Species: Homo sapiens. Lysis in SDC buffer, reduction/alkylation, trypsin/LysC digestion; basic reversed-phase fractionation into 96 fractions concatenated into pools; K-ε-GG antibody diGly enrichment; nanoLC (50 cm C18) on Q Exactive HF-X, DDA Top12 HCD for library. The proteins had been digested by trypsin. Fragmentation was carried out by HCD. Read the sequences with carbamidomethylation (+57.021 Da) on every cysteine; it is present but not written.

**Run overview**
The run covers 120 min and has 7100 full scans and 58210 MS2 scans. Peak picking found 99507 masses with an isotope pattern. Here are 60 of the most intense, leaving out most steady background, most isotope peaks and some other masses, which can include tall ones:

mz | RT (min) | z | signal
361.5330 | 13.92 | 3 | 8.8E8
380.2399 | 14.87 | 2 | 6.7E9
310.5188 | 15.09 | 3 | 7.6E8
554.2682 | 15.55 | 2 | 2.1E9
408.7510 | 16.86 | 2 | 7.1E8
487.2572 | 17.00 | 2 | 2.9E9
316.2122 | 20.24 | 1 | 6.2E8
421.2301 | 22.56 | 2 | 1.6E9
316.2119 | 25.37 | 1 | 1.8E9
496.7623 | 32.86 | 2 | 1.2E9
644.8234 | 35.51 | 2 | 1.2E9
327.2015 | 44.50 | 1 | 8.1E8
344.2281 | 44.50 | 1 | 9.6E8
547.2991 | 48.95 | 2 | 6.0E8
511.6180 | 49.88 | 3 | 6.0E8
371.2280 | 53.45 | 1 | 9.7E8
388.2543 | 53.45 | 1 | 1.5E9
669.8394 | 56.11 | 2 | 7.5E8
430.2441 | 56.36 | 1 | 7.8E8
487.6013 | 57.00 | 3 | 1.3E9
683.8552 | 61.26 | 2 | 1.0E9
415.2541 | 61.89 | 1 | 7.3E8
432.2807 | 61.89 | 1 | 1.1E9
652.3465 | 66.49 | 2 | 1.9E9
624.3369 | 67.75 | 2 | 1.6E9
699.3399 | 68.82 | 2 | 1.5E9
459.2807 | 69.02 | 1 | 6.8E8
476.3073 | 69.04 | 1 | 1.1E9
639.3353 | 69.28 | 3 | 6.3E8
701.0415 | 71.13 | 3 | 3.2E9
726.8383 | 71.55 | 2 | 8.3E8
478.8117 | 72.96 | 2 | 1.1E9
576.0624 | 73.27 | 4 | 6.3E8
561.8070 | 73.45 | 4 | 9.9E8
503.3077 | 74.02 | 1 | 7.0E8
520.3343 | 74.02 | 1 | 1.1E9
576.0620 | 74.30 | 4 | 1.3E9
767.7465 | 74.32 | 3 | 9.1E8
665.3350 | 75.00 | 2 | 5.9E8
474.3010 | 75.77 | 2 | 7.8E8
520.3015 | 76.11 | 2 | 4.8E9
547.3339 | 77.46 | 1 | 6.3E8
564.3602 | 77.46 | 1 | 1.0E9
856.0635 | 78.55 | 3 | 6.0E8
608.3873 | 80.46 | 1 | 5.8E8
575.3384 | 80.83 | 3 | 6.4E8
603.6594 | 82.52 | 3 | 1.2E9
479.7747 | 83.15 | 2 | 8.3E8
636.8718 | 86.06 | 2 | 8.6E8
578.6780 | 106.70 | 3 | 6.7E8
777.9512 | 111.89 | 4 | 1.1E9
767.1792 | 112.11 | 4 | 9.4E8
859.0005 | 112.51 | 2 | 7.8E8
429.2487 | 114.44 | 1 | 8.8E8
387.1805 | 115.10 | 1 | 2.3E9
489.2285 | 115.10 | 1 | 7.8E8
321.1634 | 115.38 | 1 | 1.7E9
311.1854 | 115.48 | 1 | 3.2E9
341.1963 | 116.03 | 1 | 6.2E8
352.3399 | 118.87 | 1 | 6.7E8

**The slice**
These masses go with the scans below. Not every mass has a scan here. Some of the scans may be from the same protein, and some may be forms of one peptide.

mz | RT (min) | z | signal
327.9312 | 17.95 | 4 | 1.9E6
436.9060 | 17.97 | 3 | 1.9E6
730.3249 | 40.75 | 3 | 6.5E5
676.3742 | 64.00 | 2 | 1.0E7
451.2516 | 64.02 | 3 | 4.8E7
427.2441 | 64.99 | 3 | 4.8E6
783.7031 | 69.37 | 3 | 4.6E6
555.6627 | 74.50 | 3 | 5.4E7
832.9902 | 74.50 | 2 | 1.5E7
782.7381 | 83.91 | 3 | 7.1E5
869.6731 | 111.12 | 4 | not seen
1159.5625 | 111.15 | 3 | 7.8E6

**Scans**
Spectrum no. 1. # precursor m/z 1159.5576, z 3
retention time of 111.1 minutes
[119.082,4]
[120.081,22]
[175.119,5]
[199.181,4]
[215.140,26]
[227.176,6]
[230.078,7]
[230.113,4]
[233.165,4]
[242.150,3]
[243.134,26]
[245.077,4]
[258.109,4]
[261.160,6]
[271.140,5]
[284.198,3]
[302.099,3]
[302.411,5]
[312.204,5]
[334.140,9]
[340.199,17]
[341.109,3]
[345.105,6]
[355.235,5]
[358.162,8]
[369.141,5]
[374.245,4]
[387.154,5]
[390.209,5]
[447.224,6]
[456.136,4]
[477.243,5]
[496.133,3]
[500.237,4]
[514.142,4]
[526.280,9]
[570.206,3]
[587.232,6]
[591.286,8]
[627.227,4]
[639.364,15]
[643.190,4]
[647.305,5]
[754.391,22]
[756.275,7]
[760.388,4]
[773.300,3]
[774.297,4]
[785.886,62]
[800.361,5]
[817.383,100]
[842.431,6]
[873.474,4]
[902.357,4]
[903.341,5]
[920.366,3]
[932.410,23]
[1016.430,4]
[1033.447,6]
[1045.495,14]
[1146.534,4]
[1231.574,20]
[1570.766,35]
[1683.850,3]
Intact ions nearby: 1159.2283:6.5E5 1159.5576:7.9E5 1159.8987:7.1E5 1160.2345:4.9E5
First choice: IEDNDGEFLLIEAADFLPK(gg)WLDPENSTNR via the M+1 peak
How sure: 99%
Marked peaks: imm(F) at 120.081; y1 at 175.119; internal LL-CO at 199.181; a2 at 215.140; internal LL at 227.176; internal DN at 230.078; internal FL-CO at 233.165; b2 at 243.134; internal ED at 245.077; internal AAD at 258.109; internal FL at 261.160; internal DGE at 302.099; internal PK(gg)-CO at 312.204; internal GEF at 334.140; internal PK(gg) at 340.199; internal DND at 345.105; b3 at 358.162; internal FLL at 374.245; internal EAAD at 387.154; y3 at 390.209; internal GEFL at 447.224; y4 at 477.243; internal PK(gg)W at 526.280; b5-NH3 at 570.206; b5 at 587.232; y5 at 591.286; b6-NH3 at 627.227; internal LPK(gg)W at 639.364; internal PK(gg)WLD at 754.391; b7-NH3 at 756.275; b7 at 773.300; b7 iso1 at 774.297; y12++ at 785.886; y7-NH3 at 800.361; y7 at 817.383; y13++ at 842.431; b8-H2O at 902.357; b8-NH3 at 903.341; b8 at 920.366; y8 at 932.410; b9-NH3 at 1016.430; b9 at 1033.447; y9 at 1045.495; b10 at 1146.534; y10 at 1231.574; y12 at 1570.766; y13 at 1683.850

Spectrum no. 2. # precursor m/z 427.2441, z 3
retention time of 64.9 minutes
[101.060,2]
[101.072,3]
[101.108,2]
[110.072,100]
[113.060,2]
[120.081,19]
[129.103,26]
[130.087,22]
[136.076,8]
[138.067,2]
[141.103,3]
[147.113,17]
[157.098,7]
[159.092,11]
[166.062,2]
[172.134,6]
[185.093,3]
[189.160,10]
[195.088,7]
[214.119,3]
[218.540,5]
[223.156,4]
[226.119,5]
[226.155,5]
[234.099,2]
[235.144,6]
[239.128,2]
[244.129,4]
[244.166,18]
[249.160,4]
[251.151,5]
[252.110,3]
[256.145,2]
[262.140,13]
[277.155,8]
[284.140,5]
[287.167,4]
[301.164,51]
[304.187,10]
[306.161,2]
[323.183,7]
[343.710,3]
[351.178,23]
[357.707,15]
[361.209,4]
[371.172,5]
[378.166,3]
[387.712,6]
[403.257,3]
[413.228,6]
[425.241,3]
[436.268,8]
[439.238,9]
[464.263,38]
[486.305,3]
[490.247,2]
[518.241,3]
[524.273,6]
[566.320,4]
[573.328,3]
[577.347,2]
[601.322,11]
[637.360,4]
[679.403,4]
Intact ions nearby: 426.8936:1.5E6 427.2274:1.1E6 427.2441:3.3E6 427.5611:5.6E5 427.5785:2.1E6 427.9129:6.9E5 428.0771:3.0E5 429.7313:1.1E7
First choice: unidentified

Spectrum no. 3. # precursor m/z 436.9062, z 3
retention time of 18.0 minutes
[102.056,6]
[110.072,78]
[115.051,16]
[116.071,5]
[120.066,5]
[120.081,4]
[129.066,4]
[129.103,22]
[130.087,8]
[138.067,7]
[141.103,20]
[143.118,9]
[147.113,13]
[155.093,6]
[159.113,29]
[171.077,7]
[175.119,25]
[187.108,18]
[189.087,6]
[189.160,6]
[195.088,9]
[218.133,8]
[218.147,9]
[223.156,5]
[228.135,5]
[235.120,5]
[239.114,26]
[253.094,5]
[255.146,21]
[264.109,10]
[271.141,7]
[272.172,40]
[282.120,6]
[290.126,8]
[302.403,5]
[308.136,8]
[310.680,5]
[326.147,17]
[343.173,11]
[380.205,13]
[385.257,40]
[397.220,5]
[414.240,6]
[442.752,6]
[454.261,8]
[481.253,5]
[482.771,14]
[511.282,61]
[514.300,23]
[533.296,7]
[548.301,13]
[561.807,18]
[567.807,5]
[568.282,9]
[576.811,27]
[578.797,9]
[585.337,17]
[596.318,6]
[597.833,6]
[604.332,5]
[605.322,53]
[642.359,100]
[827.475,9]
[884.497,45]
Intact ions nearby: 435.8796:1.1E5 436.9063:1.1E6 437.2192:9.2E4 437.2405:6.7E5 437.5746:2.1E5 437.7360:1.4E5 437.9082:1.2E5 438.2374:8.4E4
First choice: VSTHK(gg)GAELPR
How sure: 99%
Marked peaks: imm(E) at 102.056; imm(H) at 110.072; internal GA at 129.066; a2 at 159.113; internal ST-H2O at 171.077; y1 at 175.119; b2 at 187.108; internal ST at 189.087; internal TH at 239.114; y2-NH3 at 255.146; y2 at 272.172; internal STH-H2O at 308.136; internal STH at 326.147; internal HK(gg) at 380.205; y3 at 385.257; y7++ at 442.752; internal THK(gg) at 481.253; y8++ at 511.282; y4 at 514.300; y9++ at 561.807; internal STHK(gg) at 568.282; y5 at 585.337; y10-H2O++ at 596.318; y10++ at 605.322; y6 at 642.359; y7 at 884.497

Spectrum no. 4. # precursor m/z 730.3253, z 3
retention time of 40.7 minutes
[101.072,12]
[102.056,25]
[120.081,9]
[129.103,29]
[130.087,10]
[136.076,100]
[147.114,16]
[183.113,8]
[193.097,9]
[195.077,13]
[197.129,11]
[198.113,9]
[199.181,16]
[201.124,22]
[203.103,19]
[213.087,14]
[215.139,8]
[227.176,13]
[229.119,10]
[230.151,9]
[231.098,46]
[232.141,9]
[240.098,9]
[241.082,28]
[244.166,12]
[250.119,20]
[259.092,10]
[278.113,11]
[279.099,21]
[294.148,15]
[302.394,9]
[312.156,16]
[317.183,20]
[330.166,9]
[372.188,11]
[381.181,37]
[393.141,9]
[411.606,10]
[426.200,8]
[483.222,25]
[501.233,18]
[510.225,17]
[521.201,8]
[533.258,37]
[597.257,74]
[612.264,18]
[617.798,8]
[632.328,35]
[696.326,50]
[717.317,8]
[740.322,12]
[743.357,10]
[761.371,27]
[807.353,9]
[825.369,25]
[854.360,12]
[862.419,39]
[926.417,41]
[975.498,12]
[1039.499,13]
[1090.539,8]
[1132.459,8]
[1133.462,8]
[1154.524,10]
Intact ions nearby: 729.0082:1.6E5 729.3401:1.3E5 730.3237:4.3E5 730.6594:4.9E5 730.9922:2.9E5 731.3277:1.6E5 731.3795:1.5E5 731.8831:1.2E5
First choice: EEK(gg)EQNYDLTEVSESM(ox)K
How sure: 99%
Marked peaks: imm(Q) at 101.072; a1 at 102.056; y1-H2O at 129.103; y1-NH3 at 130.087; imm(Y) at 136.076; y1 at 147.114; internal LT-H2O at 197.129; internal DL-CO at 201.124; internal LT at 215.139; internal DL at 229.119; y2-CH4SO at 230.151; a2 at 231.098; b2-H2O at 241.082; internal NY-CO at 250.119; b2 at 259.092; internal NY at 278.113; internal YD at 279.099; y2 at 294.148; internal DLT-H2O at 312.156; y3-CH4SO at 317.183; internal DLT at 330.166; internal EK(gg) at 372.188; y3 at 381.181; internal NYD at 393.141; b3-H2O at 483.222; b3 at 501.233; y4 at 510.225; internal QNYD at 521.201; y5-CH4SO at 533.258; y5 at 597.257; b4-H2O at 612.264; y6-CH4SO at 632.328; y6 at 696.326; b5-H2O at 740.322; y7-CH4SO at 761.371; y7-H2O at 807.353; y7 at 825.369; b6-H2O at 854.360; y8-CH4SO at 862.419; y8 at 926.417; y9-CH4SO at 975.498; y9 at 1039.499; b8-H2O at 1132.459; b8-H2O iso1 at 1133.462; y10 at 1154.524

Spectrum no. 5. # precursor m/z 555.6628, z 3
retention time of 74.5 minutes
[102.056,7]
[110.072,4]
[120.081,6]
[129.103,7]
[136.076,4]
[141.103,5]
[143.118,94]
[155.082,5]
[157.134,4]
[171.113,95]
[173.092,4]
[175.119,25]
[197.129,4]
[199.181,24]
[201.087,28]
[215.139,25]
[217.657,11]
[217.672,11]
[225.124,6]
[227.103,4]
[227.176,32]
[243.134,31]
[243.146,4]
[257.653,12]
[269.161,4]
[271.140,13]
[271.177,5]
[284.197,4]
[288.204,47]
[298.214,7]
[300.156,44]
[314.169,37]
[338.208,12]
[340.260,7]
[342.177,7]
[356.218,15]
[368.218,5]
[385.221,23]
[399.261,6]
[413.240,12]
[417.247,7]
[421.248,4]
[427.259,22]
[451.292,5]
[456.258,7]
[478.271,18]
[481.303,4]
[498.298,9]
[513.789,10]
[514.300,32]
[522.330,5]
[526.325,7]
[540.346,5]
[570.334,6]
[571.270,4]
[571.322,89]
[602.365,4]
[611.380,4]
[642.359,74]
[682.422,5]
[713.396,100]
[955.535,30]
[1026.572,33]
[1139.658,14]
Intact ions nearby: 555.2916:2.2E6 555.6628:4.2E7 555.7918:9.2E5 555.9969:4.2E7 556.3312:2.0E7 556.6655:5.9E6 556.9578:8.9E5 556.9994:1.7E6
First choice: VAELLLAK(gg)AAGPELR
How sure: 99%
Marked peaks: imm(E) at 102.056; a2 at 143.118; internal GP at 155.082; b2 at 171.113; internal AE-CO at 173.092; y1 at 175.119; internal LL-CO at 199.181; internal AE at 201.087; internal EL-CO at 215.139; internal EL-H2O at 225.124; internal PE at 227.103; internal LL at 227.176; internal EL at 243.134; y4++ at 257.653; y2-NH3 at 271.177; y2 at 288.204; internal LLA at 298.214; b3 at 300.156; internal ELL-H2O at 338.208; internal LLL at 340.260; internal ELL at 356.218; internal AK(gg)A at 385.221; b4 at 413.240; y3 at 417.247; internal AELL at 427.259; internal AK(gg)AA at 456.258; y8++ at 478.271; y9++ at 513.789; y4 at 514.300; b5 at 526.325; y10++ at 570.334; y5 at 571.322; y6 at 642.359; y7 at 713.396; y8 at 955.535; y9 at 1026.572; y10 at 1139.658

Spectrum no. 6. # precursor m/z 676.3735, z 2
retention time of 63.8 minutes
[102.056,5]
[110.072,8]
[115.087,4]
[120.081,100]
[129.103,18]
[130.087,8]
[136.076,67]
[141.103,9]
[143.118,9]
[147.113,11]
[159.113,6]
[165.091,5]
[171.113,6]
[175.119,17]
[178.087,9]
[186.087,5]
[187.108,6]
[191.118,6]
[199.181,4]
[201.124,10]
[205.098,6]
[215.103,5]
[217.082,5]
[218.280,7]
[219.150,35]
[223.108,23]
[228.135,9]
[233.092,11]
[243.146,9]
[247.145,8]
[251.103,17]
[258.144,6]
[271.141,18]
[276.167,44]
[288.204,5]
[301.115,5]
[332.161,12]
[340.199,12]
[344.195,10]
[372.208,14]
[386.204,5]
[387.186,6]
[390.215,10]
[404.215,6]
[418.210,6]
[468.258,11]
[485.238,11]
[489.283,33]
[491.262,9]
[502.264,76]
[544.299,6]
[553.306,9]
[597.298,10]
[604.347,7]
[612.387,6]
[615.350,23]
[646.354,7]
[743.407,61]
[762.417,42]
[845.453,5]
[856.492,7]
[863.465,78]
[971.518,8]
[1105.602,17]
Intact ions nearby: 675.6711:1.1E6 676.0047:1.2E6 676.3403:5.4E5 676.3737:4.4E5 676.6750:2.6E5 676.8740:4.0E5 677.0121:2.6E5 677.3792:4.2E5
First choice: VFK(gg)TFLPETR
How sure: 99%
Marked peaks: imm(E) at 102.056; imm(F) at 120.081; y1 at 175.119; a2 at 219.150; b2 at 247.145; y2 at 276.167; internal K(gg)T at 344.195; internal FK(gg) at 390.215; y4-NH3 at 485.238; b3 at 489.283; internal FK(gg)T at 491.262; y4 at 502.264; y8-H2O++ at 544.299; y8++ at 553.306; internal K(gg)TFL at 604.347; y5 at 615.350; y6 at 762.417; y7-H2O at 845.453; y7 at 863.465; y8 at 1105.602

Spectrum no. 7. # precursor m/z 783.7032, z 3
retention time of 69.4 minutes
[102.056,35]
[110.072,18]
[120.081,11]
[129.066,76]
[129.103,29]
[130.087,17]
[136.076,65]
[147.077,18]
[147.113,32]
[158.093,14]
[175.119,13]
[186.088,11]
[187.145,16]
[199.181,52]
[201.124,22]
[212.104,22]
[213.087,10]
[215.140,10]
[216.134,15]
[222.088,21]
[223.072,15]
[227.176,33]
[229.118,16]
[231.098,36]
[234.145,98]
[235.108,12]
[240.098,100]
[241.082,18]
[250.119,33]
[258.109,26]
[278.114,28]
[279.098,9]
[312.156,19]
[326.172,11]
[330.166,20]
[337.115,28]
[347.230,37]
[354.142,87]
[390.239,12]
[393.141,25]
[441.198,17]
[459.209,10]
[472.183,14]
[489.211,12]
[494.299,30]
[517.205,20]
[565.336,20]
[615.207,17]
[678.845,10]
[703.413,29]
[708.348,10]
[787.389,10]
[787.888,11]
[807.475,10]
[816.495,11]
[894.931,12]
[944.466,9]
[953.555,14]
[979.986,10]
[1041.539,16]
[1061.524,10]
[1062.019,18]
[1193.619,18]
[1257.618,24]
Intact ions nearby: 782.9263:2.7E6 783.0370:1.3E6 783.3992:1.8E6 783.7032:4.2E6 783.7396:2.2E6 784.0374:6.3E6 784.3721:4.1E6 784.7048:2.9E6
First choice: EQNYDLTEVSESM(ox)K(gg)AFISK
How sure: 99%
Marked peaks: a1 at 102.056; imm(F) at 120.081; y1-H2O at 129.103; y1-NH3 at 130.087; imm(Y) at 136.076; y1 at 147.113; internal LT-CO at 187.145; internal IS at 201.124; internal TE-H2O at 213.087; internal LT at 215.140; y2-H2O at 216.134; internal DL at 229.118; internal TE at 231.098; y2 at 234.145; b2-H2O at 240.098; b2-NH3 at 241.082; internal NY-CO at 250.119; b2 at 258.109; internal NY at 278.114; internal YD at 279.098; internal DLT-H2O at 312.156; internal DLT at 330.166; y3 at 347.230; b3-H2O at 354.142; internal NYD at 393.141; internal DLTE at 459.209; y4 at 494.299; b4-H2O at 517.205; y5 at 565.336; y11++ at 678.845; y6 at 807.475; y8 at 1041.539; y10-CH4SO at 1193.619; y10 at 1257.618
Likely interfering peptide: LLYAVNTHCHADHITGSGLLR, 3+, precursor 783.40. Ions: y1 at 175.119; b2 at 227.176; b3 at 390.239; y7 at 703.413; y8 at 816.495; y9 at 953.555

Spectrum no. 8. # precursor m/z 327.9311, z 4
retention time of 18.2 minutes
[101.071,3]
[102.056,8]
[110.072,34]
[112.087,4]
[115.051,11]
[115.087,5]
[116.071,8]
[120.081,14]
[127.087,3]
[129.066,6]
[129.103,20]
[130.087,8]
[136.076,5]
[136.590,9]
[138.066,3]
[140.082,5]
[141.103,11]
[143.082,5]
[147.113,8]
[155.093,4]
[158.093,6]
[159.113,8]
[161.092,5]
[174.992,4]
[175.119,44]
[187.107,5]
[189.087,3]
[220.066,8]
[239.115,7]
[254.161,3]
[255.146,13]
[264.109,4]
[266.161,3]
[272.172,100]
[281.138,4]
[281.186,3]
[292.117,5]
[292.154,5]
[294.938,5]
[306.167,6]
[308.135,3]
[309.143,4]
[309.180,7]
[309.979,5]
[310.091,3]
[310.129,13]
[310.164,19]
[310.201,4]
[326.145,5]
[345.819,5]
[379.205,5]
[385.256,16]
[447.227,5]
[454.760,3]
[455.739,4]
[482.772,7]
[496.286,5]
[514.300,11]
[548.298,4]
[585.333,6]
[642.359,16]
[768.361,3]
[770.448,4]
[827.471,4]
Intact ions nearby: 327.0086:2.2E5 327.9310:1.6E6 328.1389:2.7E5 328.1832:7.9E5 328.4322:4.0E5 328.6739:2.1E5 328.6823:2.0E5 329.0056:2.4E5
The same neutral mass as scan 3, at another charge and at about the same time. Shared peaks include that scan's b2, y1, y2, y3, y4, y5 and y6.
First choice: VSTHK(gg)GAELPR
How sure: 99%
Marked peaks: internal GA-CO at 101.071; imm(E) at 102.056; imm(H) at 110.072; imm(R-NH3) at 112.087; internal GA at 129.066; y2++ at 136.590; y1-NH3 at 158.093; a2 at 159.113; internal ST-CO at 161.092; y1 at 175.119; b2 at 187.107; internal ST at 189.087; internal TH at 239.115; y2-H2O at 254.161; y2-NH3 at 255.146; y2 at 272.172; internal STH-H2O at 308.135; internal STH at 326.145; y3 at 385.256; y4-H2O at 496.286; y4 at 514.300; y5 at 585.333; y6 at 642.359

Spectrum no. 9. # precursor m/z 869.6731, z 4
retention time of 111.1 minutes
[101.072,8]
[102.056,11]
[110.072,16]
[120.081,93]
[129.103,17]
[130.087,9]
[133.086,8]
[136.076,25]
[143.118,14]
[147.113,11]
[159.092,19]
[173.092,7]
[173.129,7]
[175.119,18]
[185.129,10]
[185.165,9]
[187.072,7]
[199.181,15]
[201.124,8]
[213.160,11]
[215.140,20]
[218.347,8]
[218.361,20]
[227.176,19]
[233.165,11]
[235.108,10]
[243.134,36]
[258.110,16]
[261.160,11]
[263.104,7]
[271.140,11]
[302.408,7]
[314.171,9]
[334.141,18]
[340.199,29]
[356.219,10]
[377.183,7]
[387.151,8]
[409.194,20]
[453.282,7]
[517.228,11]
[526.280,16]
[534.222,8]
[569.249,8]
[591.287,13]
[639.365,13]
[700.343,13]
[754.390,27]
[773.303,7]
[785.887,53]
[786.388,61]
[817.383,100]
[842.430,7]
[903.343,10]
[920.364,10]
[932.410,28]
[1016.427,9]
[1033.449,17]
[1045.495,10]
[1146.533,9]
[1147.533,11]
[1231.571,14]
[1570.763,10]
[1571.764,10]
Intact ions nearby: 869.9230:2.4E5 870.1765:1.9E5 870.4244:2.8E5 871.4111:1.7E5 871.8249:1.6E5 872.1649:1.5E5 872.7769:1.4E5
First choice: IEDNDGEFLLIEAADFLPK(gg)WLDPENSTNR
How sure: 90%
Marked peaks: imm(E) at 102.056; imm(F) at 120.081; imm(W) at 159.092; y1 at 175.119; internal GE at 187.072; internal LL-CO at 199.181; a2 at 215.140; internal LL at 227.176; internal FL-CO at 233.165; internal DF-CO at 235.108; b2 at 243.134; internal AAD at 258.110; internal FL at 261.160; internal DF at 263.104; internal IEA at 314.171; internal GEF at 334.141; internal PK(gg) at 340.199; internal LIE at 356.219; internal EAAD at 387.151; y7++ at 409.194; internal LPK(gg) at 453.282; internal PK(gg)W at 526.280; y5 at 591.287; internal LPK(gg)W at 639.365; internal PK(gg)WLD at 754.390; b7 at 773.303; y12++ at 785.887; y12++ iso1 at 786.388; y7 at 817.383; y13++ at 842.430; b8-NH3 at 903.343; b8 at 920.364; y8 at 932.410; b9-NH3 at 1016.427; b9 at 1033.449; y9 at 1045.495; b10 at 1146.533; b10 iso1 at 1147.533; y10 at 1231.571; y12 at 1570.763; y12 iso1 at 1571.764

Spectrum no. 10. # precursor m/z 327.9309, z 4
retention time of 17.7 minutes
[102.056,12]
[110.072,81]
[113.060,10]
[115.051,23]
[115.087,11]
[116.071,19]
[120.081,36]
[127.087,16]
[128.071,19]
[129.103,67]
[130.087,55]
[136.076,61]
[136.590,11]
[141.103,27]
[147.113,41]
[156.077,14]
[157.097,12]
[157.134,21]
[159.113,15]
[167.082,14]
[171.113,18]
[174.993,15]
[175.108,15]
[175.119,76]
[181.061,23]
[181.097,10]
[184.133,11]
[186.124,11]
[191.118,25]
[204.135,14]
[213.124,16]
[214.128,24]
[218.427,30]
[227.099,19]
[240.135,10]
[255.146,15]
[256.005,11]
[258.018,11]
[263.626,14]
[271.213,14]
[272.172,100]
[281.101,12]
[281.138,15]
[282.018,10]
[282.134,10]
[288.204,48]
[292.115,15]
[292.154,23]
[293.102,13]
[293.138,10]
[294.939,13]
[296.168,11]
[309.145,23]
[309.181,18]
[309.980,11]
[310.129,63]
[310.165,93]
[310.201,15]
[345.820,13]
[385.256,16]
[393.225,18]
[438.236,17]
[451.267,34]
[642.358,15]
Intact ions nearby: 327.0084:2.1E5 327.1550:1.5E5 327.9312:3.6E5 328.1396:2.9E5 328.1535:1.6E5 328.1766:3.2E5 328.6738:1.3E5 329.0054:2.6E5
Same precursor as scan 8. Recurring here: scan 8's y1, y2, y2++, y3 and y6.
First choice: VSTHK(gg)GAELPR
How sure: 90%
Marked peaks: imm(E) at 102.056; imm(H) at 110.072; y2++ at 136.590; a2 at 159.113; y1 at 175.119; y2-NH3 at 255.146; y2 at 272.172; y3 at 385.256; y6 at 642.358

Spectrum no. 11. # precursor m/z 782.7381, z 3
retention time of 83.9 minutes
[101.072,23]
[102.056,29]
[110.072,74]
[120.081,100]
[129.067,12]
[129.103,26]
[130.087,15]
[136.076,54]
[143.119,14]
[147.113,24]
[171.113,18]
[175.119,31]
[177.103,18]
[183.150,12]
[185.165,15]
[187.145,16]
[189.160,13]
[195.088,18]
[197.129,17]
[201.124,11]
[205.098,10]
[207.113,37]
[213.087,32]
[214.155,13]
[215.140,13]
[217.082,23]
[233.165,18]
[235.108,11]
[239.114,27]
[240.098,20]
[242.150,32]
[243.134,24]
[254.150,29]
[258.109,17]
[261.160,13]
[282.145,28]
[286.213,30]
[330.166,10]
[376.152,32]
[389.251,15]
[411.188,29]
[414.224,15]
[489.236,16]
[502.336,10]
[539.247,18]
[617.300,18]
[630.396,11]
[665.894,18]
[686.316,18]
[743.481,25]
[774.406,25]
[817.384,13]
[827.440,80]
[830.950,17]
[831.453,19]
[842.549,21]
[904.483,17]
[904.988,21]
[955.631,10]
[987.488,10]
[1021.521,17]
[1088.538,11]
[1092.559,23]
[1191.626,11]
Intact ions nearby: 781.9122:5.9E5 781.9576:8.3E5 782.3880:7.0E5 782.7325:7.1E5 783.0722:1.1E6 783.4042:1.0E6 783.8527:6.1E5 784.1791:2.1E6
First choice: (pyro)-QGLEQFINK(gg)VAGHPLAQNER
How sure: 99%
Marked peaks: imm(Q) at 101.072; imm(E) at 102.056; imm(H) at 110.072; imm(F) at 120.081; y1 at 175.119; a3 at 254.150; b3 at 282.145; b4 at 411.188; y7++ at 414.224; b5 at 539.247; y5 at 617.300; b6 at 686.316; y13++ at 774.406; y7 at 827.440; y14++ at 830.950; y14++ iso1 at 831.453; y15++ at 904.483; y15++ iso1 at 904.988; y9 at 1021.521; y10 at 1092.559; y11 at 1191.626

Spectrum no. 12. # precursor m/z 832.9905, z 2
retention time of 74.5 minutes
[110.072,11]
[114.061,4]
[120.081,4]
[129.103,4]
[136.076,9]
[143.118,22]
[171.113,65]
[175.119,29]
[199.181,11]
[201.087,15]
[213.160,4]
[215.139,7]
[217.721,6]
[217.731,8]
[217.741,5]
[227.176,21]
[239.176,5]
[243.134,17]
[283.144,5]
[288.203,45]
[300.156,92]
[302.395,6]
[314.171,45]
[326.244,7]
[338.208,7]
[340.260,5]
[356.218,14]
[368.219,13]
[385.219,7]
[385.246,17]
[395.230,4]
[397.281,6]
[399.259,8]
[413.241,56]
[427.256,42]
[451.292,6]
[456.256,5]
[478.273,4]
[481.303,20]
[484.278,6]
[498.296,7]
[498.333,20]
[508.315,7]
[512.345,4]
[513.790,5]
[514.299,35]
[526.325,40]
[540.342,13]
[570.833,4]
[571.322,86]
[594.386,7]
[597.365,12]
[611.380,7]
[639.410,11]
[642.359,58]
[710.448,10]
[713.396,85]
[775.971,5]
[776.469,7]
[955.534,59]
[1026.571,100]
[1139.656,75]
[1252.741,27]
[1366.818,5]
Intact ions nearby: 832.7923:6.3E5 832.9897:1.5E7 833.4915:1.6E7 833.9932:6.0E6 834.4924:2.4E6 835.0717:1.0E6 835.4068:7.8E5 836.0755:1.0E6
Same neutral mass as scan 5, in a different charge state and at about the same time. The peaks in common include that scan's y5, y6, y7, y8, y8++, y9, y9++ and y10.
First choice: VAELLLAK(gg)AAGPELR
How sure: 99%
Marked peaks: a2 at 143.118; b2 at 171.113; y1 at 175.119; internal LL-CO at 199.181; internal AE at 201.087; internal EL-CO at 215.139; internal LL at 227.176; internal EL at 243.134; y2 at 288.203; b3 at 300.156; internal AEL at 314.171; internal ELL-H2O at 338.208; internal LLL at 340.260; internal ELL at 356.218; internal AK(gg)A at 385.219; a4 at 385.246; b4-H2O at 395.230; b4 at 413.241; internal AELL at 427.256; internal AK(gg)AA at 456.256; y8++ at 478.273; a5 at 498.333; b5-H2O at 508.315; y9++ at 513.790; y4 at 514.299; b5 at 526.325; y5 at 571.322; b6 at 639.410; y6 at 642.359; b7 at 710.448; y7 at 713.396; y8 at 955.534; y9 at 1026.571; y10 at 1139.656; y11 at 1252.741

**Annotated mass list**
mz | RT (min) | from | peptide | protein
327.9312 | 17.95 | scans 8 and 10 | VSTHK(gg)GAELPR | ECD
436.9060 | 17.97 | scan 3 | VSTHK(gg)GAELPR | ECD
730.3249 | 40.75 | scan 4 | EEK(gg)EQNYDLTEVSESM(ox)K | ECD
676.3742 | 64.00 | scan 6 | VFK(gg)TFLPETR | ECD
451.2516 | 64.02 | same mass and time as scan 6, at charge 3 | VFK(gg)TFLPETR | ECD
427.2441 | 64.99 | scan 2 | unlabelled | -
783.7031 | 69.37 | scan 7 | EQNYDLTEVSESM(ox)K(gg)AFISK | ECD
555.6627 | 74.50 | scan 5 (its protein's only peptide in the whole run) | VAELLLAK(gg)AAGPELR | QNG1 (rests on one peptide)
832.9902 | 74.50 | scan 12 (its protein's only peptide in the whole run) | VAELLLAK(gg)AAGPELR | QNG1 (rests on one peptide)
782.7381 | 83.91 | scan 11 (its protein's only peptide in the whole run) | (pyro)-QGLEQFINK(gg)VAGHPLAQNER | SNX3 (rests on one peptide)
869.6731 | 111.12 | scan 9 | IEDNDGEFLLIEAADFLPK(gg)WLDPENSTNR | ECD
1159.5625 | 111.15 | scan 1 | IEDNDGEFLLIEAADFLPK(gg)WLDPENSTNR via the M+1 peak | ECD

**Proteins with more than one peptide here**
- Scans 1, 3, 4, 6, 7, 8, 9 and 10: 5 peptides of Protein ecdysoneless homolog (ECD, O95905). These scans cover residues 109-137, 248-257 and 442-474 of its 644 residues.